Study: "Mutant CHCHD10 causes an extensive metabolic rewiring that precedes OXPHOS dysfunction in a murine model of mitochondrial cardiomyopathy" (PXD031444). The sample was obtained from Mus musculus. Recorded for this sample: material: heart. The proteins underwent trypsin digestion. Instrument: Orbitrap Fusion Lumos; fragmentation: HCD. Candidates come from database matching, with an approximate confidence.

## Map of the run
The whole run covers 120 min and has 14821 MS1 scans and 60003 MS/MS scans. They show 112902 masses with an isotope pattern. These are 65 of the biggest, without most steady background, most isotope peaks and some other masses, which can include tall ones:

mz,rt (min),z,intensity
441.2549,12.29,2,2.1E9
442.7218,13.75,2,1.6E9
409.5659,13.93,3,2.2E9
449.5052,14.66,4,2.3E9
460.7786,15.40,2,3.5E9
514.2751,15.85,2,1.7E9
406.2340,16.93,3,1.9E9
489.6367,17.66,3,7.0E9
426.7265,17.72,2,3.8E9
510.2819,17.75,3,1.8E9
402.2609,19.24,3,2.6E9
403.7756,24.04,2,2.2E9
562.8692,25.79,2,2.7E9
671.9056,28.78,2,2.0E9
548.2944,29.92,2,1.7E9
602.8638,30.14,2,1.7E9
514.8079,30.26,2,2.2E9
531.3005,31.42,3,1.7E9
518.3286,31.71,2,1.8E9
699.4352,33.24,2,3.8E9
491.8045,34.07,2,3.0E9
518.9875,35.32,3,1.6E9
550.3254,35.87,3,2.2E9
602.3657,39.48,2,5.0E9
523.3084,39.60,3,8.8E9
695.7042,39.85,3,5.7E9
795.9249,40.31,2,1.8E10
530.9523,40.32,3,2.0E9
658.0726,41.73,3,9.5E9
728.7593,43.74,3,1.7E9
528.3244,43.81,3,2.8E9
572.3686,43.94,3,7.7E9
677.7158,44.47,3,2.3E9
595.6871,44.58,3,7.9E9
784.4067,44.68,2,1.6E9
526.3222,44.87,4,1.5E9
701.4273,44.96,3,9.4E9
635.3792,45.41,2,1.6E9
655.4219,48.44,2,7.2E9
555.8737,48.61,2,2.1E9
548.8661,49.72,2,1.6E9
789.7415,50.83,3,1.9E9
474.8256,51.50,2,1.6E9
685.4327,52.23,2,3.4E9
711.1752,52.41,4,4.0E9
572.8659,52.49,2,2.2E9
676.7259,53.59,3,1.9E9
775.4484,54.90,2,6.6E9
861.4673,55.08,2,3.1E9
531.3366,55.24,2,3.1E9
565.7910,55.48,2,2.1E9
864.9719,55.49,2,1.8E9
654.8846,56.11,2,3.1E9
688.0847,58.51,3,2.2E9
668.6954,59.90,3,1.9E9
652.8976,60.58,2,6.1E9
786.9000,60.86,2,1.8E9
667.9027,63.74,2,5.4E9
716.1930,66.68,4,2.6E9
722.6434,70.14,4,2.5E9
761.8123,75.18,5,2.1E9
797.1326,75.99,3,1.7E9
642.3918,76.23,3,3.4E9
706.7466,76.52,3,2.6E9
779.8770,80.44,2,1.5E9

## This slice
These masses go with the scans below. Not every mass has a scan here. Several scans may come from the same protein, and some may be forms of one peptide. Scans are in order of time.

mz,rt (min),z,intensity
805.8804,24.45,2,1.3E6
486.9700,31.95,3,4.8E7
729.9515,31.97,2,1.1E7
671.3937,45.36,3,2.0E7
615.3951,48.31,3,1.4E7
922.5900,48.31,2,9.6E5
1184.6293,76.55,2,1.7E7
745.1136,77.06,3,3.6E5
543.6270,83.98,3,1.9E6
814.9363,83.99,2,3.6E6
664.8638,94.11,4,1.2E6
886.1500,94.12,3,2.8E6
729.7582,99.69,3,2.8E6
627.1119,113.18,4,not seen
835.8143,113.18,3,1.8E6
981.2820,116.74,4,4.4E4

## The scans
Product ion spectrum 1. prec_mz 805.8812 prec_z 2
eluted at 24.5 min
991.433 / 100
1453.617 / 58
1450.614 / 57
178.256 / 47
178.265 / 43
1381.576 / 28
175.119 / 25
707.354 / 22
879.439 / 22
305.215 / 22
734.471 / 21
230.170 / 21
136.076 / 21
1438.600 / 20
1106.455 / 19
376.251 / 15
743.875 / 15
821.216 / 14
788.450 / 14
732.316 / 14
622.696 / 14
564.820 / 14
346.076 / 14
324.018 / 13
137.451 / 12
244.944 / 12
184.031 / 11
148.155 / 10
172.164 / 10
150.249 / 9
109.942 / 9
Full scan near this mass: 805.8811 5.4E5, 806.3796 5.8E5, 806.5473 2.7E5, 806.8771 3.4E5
What each peak is:
- 175.119: y1+ +R
- 732.316: y5+
- 991.433: y8+ +SAT
- 1106.455: y9+ +D
- 376.251: b1+ +(tmtpro)-A
- 707.354: b4+ +EDS
- 879.439: b6+ +AT
- 136.076: immonium Y
- 305.215: cleaved tag
First choice: (tmtpro)-AEDSATYYC(cam)AR (99%)
Protein: Igh protein (Igh, I6L985)

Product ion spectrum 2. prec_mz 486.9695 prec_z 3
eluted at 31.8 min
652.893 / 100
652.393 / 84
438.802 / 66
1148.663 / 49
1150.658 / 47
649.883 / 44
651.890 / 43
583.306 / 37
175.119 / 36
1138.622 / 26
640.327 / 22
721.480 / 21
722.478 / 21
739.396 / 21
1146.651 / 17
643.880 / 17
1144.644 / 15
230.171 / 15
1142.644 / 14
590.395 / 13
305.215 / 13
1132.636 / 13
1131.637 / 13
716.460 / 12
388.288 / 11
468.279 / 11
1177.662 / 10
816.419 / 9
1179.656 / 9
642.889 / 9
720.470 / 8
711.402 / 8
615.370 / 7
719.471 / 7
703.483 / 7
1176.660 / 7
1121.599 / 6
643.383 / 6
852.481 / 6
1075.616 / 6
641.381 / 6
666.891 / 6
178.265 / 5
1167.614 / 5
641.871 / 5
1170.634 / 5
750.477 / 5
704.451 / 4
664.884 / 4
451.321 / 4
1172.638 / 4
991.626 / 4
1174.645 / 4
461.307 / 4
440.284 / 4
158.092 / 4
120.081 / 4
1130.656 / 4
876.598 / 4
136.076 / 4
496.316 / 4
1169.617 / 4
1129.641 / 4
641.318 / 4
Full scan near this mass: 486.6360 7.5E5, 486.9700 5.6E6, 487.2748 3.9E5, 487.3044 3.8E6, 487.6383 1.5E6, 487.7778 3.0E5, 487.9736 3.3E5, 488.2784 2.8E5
What each peak is:
- 175.119: y1+ +R
- 876.598: y5+
- 438.802: y5++
- 991.626: y6+ +D
- 496.316: y6++
- 468.279: b1+ +(tmtpro)-Y
- 583.306: b2+ +D
- 640.327: b3+ +G
- 739.396: b4+ +V
- 852.481: b5+ +I
- 642.889: b6++ +K(tmtpro)
- 158.092: y1-NH3+
- 590.395: y2-NH3+
- 703.483: y3-NH3+
- 440.284: a1+
- 711.402: a4+
- 136.076: immonium Y
- 305.215: cleaved tag
First choice: (tmtpro)-YDGVIK(tmtpro)R (99%)
Protein: Lipoamide acyltransferase component of branched-chain alpha-keto acid dehydrogenase complex, mitochondrial (Dbt, P53395)

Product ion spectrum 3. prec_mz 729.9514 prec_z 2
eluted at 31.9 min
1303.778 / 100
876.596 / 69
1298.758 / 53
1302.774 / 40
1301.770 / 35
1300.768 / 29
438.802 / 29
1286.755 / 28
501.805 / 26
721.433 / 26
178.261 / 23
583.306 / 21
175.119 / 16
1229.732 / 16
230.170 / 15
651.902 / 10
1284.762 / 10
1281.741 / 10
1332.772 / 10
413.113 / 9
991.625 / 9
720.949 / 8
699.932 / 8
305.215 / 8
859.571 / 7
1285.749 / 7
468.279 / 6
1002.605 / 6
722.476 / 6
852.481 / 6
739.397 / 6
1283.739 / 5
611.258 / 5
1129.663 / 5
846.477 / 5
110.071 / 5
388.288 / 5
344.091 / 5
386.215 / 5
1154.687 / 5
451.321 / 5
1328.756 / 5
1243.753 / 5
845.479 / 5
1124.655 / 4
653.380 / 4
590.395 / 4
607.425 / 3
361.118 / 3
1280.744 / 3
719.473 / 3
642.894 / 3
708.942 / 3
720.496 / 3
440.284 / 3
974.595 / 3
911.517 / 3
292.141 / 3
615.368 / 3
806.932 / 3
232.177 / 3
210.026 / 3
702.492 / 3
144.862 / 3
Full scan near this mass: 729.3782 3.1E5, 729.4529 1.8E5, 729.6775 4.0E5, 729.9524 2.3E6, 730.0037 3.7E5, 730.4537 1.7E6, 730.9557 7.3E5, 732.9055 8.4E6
Same neutral mass as scan 2, at another charge and at about the same time. Shared peaks include that scan's b2+, b4+, b5+, b6++, y1+, y5+, y5++ and y6+.
What each peak is:
- 175.119: y1+ +R
- 607.425: y2+ +K(tmtpro)
- 876.596: y5+ +GVI
- 438.802: y5++
- 991.625: y6+ +D
- 468.279: b1+ +(tmtpro)-Y
- 583.306: b2+ +D
- 739.397: b4+ +GV
- 852.481: b5+ +I
- 642.894: b6++ +K(tmtpro)
- 590.395: y2-NH3+
- 702.492: y3-H2O+
- 859.571: y5-NH3+
- 974.595: y6-NH3+
- 440.284: a1+
- 720.949: p-H2O++
- 721.433: p-NH3++
- 305.215: cleaved tag
First choice: (tmtpro)-YDGVIK(tmtpro)R (99%)
Protein: Lipoamide acyltransferase component of branched-chain alpha-keto acid dehydrogenase complex, mitochondrial (Dbt, P53395)

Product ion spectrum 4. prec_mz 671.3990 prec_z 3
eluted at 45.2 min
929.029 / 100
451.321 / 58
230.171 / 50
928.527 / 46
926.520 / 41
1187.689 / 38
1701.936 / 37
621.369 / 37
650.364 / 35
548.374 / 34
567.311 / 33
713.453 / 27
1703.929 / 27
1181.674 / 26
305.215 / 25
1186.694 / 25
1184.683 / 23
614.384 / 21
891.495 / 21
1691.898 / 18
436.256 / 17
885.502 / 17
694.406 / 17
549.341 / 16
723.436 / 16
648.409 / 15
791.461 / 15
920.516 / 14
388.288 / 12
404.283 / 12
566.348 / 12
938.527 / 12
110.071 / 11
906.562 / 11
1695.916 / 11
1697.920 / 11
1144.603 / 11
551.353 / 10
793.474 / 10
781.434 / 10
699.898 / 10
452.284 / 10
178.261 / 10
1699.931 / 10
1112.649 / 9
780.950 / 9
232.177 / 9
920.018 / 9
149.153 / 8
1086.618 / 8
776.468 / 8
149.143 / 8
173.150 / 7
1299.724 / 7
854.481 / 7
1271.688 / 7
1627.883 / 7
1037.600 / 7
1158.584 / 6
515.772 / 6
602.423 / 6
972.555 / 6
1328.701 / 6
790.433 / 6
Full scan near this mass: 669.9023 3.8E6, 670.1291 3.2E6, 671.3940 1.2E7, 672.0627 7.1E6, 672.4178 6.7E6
What each peak is:
- 451.321: y1+ +K(tmtpro)
- 614.384: y2+ +Y
- 713.453: y3+ +V
- 885.502: y5+ +GD
- 723.436: y7++ +QK(tmtpro)
- 780.950: y8++ +D
- 452.284: b1+ +(tmtpro)-F
- 567.311: b2+ +D
- 1299.724: b6+
- 650.364: b6++
- 699.898: b7++ +V
- 781.434: b8++ +Y
- 305.215: cleaved tag
First choice: (tmtpro)-FDQK(tmtpro)GDVYK(tmtpro) (90%)
Protein: Lipoamide acyltransferase component of branched-chain alpha-keto acid dehydrogenase complex, mitochondrial (Dbt, P53395)

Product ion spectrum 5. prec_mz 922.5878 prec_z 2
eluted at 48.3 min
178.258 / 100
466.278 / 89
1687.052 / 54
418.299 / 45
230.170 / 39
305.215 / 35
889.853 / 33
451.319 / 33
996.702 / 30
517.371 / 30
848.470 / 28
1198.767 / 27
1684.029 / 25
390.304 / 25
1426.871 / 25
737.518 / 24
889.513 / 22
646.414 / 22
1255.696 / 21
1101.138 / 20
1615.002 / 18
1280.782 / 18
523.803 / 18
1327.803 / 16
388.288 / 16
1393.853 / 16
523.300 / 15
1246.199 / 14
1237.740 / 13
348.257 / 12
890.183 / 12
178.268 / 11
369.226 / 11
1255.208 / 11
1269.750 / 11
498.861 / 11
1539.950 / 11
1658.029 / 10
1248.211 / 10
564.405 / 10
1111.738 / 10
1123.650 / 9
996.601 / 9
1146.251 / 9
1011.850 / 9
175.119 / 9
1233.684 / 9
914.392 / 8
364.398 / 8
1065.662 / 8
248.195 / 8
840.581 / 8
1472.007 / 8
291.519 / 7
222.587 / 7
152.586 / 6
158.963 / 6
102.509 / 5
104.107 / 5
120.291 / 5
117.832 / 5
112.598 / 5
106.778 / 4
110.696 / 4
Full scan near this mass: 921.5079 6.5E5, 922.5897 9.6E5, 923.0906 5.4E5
What each peak is:
- 451.319: y1+ +K(tmtpro)
- 564.405: y2+ +L
- 996.702: y3+ +K(tmtpro)
- 1111.738: y4+ +D
- 1198.767: y5+ +S
- 1327.803: y6+ +E
- 1426.871: y7+ +V
- 418.299: b1+ +(tmtpro)-I
- 517.371: b2+ +V
- 646.414: b3+ +E
- 848.470: b5+ +SD
- 1280.782: b6+ +K(tmtpro)
- 1393.853: b7+ +L
- 390.304: a1+
- 305.215: cleaved tag
First choice: (tmtpro)-IVESDK(tmtpro)LK(tmtpro) (99%)
Protein: Alpha-methylacyl-CoA racemase (Amacr, O09174)

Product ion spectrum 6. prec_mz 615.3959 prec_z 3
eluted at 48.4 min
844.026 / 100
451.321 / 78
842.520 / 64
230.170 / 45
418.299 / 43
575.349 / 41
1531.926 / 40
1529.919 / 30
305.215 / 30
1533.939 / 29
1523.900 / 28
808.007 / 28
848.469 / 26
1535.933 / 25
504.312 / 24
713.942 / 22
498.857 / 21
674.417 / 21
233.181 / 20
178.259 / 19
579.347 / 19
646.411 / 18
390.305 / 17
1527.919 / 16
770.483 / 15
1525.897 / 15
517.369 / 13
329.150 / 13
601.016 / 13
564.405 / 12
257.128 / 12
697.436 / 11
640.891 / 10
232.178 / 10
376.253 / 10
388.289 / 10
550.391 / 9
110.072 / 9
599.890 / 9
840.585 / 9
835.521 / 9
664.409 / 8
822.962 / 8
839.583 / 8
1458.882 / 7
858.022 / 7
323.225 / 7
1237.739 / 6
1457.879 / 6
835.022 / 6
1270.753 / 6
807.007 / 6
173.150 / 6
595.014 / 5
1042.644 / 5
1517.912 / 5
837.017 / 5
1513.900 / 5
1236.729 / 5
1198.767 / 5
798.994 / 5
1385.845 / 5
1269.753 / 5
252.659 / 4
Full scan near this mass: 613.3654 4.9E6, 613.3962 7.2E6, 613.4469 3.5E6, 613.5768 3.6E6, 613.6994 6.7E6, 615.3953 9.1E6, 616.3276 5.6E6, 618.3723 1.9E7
Same neutral mass as scan 5, in a different charge state and at about the same time. Shared peaks include that scan's b1+, b2+, b3+, b5+, y1+, y2+ and y5+.
What each peak is:
- 451.321: y1+ +K(tmtpro)
- 564.405: y2+ +L
- 498.857: y3++ +K(tmtpro)
- 1198.767: y5+ +SD
- 599.890: y5++
- 664.409: y6++ +E
- 713.942: y7++ +V
- 418.299: b1+ +(tmtpro)-I
- 517.369: b2+ +V
- 646.411: b3+ +E
- 848.469: b5+ +SD
- 640.891: b6++ +K(tmtpro)
- 697.436: b7++ +L
- 390.305: a1+
- 305.215: cleaved tag
First choice: (tmtpro)-IVESDK(tmtpro)LK(tmtpro) (99%)
Protein: Alpha-methylacyl-CoA racemase (Amacr, O09174)

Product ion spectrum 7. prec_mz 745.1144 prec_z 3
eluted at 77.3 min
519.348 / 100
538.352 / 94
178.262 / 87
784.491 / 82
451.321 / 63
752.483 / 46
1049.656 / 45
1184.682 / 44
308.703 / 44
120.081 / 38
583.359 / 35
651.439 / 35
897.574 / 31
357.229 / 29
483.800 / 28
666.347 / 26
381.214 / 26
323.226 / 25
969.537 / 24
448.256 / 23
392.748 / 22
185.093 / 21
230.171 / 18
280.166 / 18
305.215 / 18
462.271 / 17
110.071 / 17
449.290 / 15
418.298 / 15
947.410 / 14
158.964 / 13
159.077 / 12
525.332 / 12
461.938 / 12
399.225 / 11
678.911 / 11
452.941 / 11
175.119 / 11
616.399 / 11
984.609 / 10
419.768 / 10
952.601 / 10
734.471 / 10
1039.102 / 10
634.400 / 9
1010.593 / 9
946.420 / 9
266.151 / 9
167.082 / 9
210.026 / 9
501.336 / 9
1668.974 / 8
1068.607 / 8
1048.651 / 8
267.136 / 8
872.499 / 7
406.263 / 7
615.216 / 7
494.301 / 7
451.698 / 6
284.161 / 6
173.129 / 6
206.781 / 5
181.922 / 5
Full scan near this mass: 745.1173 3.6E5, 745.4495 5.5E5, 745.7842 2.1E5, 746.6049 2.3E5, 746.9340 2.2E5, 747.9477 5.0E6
What each peak is:
- 451.321: y1+ +K(tmtpro)
- 538.352: y2+ +S
- 651.439: y3+ +L
- 752.483: y4+ +T
- 952.601: y6+ +SI
- 1049.656: y7+ +P
- 525.332: y7++
- 406.263: b1+ +(tmtpro)-T
- 519.348: b2+ +L
- 616.399: b3+ +P
- 784.491: b5+ +PA
- 897.574: b6+ +I
- 984.609: b7+ +S
- 1184.682: b9+ +AE
- 734.471: y4-H2O+
- 501.336: b2-H2O+
- 159.077: internal SA
- 167.082: internal PS-H2O
- 185.093: internal PS
- 266.151: internal PPA
- 399.225: internal PSIT
- 305.215: cleaved tag
First choice: (tmtpro)-TLPPAISAEPSITLSK(tmtpro) (99%)
Protein: Protein LYRIC (Mtdh, Q80WJ7)

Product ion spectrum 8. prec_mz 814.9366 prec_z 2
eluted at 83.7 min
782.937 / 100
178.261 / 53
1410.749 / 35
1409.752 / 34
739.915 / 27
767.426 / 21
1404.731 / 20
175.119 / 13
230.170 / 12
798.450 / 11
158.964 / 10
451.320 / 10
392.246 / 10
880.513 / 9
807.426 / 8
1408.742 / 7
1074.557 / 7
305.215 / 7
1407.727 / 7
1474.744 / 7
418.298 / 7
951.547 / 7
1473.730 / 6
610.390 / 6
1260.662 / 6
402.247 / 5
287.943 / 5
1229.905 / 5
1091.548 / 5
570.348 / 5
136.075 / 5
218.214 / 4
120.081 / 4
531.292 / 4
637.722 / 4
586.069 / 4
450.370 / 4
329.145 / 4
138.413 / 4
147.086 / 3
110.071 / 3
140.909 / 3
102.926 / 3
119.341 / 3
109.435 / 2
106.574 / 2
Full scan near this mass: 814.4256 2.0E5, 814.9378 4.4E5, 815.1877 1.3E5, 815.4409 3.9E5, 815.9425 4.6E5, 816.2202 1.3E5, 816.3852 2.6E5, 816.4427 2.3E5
What each peak is:
- 175.119: y1+ +R
- 402.247: y3+ +LN
- 531.292: y4+ +E
- 392.246: b1+ +(tmtpro)-S
- 767.426: b4+ +VFE
- 880.513: b5+ +I
- 951.547: b6+ +A
- 798.450: y7-CH4SO+
- 1074.557: y9-CH4SO+
- 610.390: a3+
- 782.937: p-CH4SO++
- 120.081: immonium F
- 305.215: cleaved tag
First choice: (tmtpro)-SVFEIAM(ox)ELNR (99%)
Protein: Lipoamide acyltransferase component of branched-chain alpha-keto acid dehydrogenase complex, mitochondrial (Dbt, P53395)

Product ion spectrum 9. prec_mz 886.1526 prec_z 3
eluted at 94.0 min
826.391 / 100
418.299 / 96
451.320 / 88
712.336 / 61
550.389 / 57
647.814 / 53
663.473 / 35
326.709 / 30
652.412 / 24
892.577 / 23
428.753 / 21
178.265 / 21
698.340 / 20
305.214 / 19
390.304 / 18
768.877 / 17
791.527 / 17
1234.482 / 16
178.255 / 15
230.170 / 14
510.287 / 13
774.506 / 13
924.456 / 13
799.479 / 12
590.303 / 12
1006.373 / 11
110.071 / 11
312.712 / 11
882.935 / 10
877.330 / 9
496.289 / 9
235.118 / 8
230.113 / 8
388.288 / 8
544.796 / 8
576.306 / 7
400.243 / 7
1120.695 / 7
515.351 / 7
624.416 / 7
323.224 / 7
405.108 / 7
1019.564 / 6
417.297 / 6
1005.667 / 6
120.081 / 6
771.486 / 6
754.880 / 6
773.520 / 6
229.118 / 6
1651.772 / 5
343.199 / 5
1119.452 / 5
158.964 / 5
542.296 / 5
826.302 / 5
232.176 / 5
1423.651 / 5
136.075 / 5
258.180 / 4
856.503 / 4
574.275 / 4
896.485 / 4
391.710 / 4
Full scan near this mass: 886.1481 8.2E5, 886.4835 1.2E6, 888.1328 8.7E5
What each peak is:
- 451.320: y1+ +K(tmtpro)
- 550.389: y2+ +V
- 663.473: y3+ +L
- 791.527: y4+ +Q
- 892.577: y5+ +T
- 1005.667: y6+ +L
- 1120.695: y7+ +D
- 418.299: b1+ +(tmtpro)-I
- 515.351: b2+ +P
- 652.412: b3+ +H
- 326.709: b3++
- 799.479: b4+ +F
- 400.243: b4++
- 856.503: b5+ +G
- 428.753: b5++
- 1019.564: b6+ +Y
- 510.287: b6++
- 590.303: b7++ +C(cam)
- 647.814: b8++ +D
- 1423.651: b9+ +E
- 712.336: b9++
- 768.877: b10++ +I
- 1651.772: b11+ +D
- 826.391: b11++
- 882.935: b12++ +L
- 773.520: y4-H2O+
- 774.506: y4-NH3+
- 924.456: b13-H2O++
- 390.304: a1+
- 624.416: a3+
- 771.486: a4+
- 229.118: internal ID
- 230.113: internal TQ
- 235.118: internal PH
- 343.199: internal LTQ
- 405.108: internal C(cam)DE
- 110.071: immonium H
- 120.081: immonium F
- 136.075: immonium Y
- 305.214: cleaved tag
First choice: (tmtpro)-IPHFGYC(cam)DEIDLTQLVK(tmtpro) (99%)
Protein: Lipoamide acyltransferase component of branched-chain alpha-keto acid dehydrogenase complex, mitochondrial (Dbt, P53395)

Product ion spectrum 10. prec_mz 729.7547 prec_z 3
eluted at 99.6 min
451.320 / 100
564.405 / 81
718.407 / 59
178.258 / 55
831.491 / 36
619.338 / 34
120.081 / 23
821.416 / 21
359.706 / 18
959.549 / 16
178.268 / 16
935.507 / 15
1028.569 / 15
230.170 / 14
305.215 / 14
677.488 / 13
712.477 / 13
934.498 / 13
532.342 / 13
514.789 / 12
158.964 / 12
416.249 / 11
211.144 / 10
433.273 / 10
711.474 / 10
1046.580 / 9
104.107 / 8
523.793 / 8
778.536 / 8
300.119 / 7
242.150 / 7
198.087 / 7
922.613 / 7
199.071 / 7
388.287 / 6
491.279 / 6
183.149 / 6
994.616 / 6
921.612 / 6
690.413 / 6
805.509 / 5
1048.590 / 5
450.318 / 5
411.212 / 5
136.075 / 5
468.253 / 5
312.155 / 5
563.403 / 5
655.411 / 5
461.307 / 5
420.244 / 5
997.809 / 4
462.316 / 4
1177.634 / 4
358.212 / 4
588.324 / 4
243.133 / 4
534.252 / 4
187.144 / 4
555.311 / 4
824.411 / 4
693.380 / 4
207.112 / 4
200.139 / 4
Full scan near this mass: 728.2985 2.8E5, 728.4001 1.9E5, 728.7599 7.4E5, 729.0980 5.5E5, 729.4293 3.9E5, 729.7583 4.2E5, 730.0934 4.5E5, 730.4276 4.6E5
What each peak is:
- 451.320: y1+ +K(tmtpro)
- 564.405: y2+ +L
- 677.488: y3+ +L
- 778.536: y4+ +T
- 994.616: y6+ +SE
- 420.244: b1+ +(tmtpro)-D
- 491.279: b2+ +A
- 619.338: b3+ +Q
- 718.407: b4+ +V
- 831.491: b5+ +L
- 959.549: b6+ +Q
- 1046.580: b7+ +S
- 1028.569: b7-H2O+
- 690.413: a4+
- 242.150: internal LQ
- 120.081: immonium F
- 305.215: cleaved tag
First choice: (tmtpro)-DAQVLQSFSETLLK(tmtpro) (99%)
Protein: Tubulin-specific chaperone D (Tbcd, Q8BYA0)
Another precursor seems to contribute: (tmtpro)-QVC(cam)EIIESPLFLK(tmtpro)/3 at m/z 728.76, with b2+ 532.342, y3+ 711.474, b4+ 821.416, y5+ 921.612, b5+ 934.498

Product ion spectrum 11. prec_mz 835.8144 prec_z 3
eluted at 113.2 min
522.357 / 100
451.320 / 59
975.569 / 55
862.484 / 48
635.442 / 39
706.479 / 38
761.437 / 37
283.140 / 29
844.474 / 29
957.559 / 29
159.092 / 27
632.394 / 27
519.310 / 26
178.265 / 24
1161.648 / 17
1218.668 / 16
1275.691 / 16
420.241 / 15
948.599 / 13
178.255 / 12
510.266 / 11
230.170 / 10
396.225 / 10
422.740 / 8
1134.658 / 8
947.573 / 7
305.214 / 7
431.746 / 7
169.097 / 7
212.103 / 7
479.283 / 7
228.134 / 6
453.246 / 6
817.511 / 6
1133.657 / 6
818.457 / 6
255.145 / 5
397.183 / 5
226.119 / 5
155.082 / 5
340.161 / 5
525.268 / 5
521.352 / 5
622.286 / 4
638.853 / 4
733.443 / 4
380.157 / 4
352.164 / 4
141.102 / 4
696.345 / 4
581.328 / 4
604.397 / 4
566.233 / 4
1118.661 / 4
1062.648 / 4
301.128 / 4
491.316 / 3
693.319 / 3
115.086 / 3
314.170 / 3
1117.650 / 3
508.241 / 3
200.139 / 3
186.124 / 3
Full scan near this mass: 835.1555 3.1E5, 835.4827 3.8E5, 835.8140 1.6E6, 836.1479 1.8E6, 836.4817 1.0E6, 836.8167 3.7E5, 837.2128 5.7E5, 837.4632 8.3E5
What each peak is:
- 451.320: y1+ +K(tmtpro)
- 522.357: y2+ +A
- 635.442: y3+ +I
- 706.479: y4+ +A
- 948.599: y6+ +LE
- 1062.648: y7+ +N
- 420.241: b1+ +(tmtpro)-D
- 519.310: b2+ +V
- 632.394: b3+ +L
- 761.437: b4+ +E
- 862.484: b5+ +T
- 975.569: b6+ +L
- 1161.648: b7+ +W
- 1218.668: b8+ +G
- 1275.691: b9+ +G
- 817.511: y5-H2O+
- 844.474: b5-H2O+
- 957.559: b6-H2O+
- 491.316: a2+
- 604.397: a3+
- 733.443: a4+
- 947.573: a6+
- 1133.657: a7+
- 141.102: internal PA-CO
- 155.082: internal GP
- 169.097: internal PA
- 200.139: internal NL-CO
- 212.103: internal GGP
- 226.119: internal GPA
- 228.134: internal NL
- 283.140: internal PAN
- 301.128: internal WGG
- 314.170: internal LEA
- 340.161: internal GPAN
- 396.225: internal PANL
- 525.268: internal PANLE
- 159.092: immonium W
- 305.214: cleaved tag
- 1134.658: a7+ iso1
First choice: (tmtpro)-DVLETLWGGPANLEAIAK(tmtpro) (99%)
Protein: Ethylmalonyl-CoA decarboxylase (Echdc1, Q9D9V3)

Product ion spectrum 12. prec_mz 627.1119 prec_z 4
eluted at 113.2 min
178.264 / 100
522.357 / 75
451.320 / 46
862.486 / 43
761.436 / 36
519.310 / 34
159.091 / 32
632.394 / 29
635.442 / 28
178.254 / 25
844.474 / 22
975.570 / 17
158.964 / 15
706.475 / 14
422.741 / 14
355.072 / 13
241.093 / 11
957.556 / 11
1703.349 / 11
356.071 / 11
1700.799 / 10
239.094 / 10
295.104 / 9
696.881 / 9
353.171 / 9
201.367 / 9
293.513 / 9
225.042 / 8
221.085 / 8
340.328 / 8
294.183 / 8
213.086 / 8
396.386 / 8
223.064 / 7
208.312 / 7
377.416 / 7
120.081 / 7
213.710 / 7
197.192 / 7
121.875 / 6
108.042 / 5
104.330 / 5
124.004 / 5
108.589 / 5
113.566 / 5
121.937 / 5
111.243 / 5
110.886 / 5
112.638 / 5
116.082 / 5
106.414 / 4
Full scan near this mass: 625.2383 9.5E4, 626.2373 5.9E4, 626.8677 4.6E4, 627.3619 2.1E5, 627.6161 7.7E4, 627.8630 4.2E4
Same neutral mass as scan 11, at another charge and at about the same time. Shared peaks include scan 11's b3+, b4+, b5+, b6+, y1+, y2+, y3+ and y4+.
What each peak is:
- 451.320: y1+ +K(tmtpro)
- 522.357: y2+ +A
- 635.442: y3+ +I
- 706.475: y4+ +A
- 519.310: b2+ +(tmtpro)-DV
- 632.394: b3+ +L
- 761.436: b4+ +E
- 862.486: b5+ +T
- 975.570: b6+ +L
- 844.474: b5-H2O+
- 957.556: b6-H2O+
- 159.091: immonium W
First choice: (tmtpro)-DVLETLWGGPANLEAIAK(tmtpro) (99%)
Protein: Ethylmalonyl-CoA decarboxylase (Echdc1, Q9D9V3)

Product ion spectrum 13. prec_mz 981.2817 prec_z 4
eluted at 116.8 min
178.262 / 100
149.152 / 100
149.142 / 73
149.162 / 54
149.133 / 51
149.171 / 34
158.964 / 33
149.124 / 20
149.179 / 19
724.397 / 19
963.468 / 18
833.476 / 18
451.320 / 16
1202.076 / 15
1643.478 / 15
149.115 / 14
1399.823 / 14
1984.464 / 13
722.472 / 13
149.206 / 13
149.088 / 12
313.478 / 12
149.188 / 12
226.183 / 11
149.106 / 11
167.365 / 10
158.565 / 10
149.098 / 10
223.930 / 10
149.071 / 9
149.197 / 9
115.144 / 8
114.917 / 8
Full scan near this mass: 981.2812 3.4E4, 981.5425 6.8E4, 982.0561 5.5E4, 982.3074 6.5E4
What each peak is: no ion series assigned
First choice: unknown

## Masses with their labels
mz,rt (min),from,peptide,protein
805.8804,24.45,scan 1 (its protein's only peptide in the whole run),(tmtpro)-AEDSATYYC(cam)AR,Igh (rests on one peptide)
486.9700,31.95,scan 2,(tmtpro)-YDGVIK(tmtpro)R,Dbt
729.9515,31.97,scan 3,(tmtpro)-YDGVIK(tmtpro)R,Dbt
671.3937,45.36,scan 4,(tmtpro)-FDQK(tmtpro)GDVYK(tmtpro),Dbt
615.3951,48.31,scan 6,(tmtpro)-IVESDK(tmtpro)LK(tmtpro),Amacr
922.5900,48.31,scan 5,(tmtpro)-IVESDK(tmtpro)LK(tmtpro),Amacr
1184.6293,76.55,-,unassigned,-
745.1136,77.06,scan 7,(tmtpro)-TLPPAISAEPSITLSK(tmtpro),Mtdh
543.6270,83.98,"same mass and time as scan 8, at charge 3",(tmtpro)-SVFEIAM(ox)ELNR,Dbt
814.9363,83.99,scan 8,(tmtpro)-SVFEIAM(ox)ELNR,Dbt
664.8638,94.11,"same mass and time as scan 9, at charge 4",(tmtpro)-IPHFGYC(cam)DEIDLTQLVK(tmtpro),Dbt
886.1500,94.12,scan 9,(tmtpro)-IPHFGYC(cam)DEIDLTQLVK(tmtpro),Dbt
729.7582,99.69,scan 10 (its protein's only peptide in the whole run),(tmtpro)-DAQVLQSFSETLLK(tmtpro),Tbcd (rests on one peptide)
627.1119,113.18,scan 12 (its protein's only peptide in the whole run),(tmtpro)-DVLETLWGGPANLEAIAK(tmtpro),Echdc1 (rests on one peptide)
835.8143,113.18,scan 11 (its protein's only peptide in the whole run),(tmtpro)-DVLETLWGGPANLEAIAK(tmtpro),Echdc1 (rests on one peptide)
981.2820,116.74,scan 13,unassigned,-

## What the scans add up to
- Scans 2, 3, 4, 8 and 9: 4 peptides of Lipoamide acyltransferase component of branched-chain alpha-keto acid dehydrogenase complex, mitochondrial (Dbt, P53395). These scans cover residues 114-120, 273-289, 366-376 and 432-440 of its 482 residues.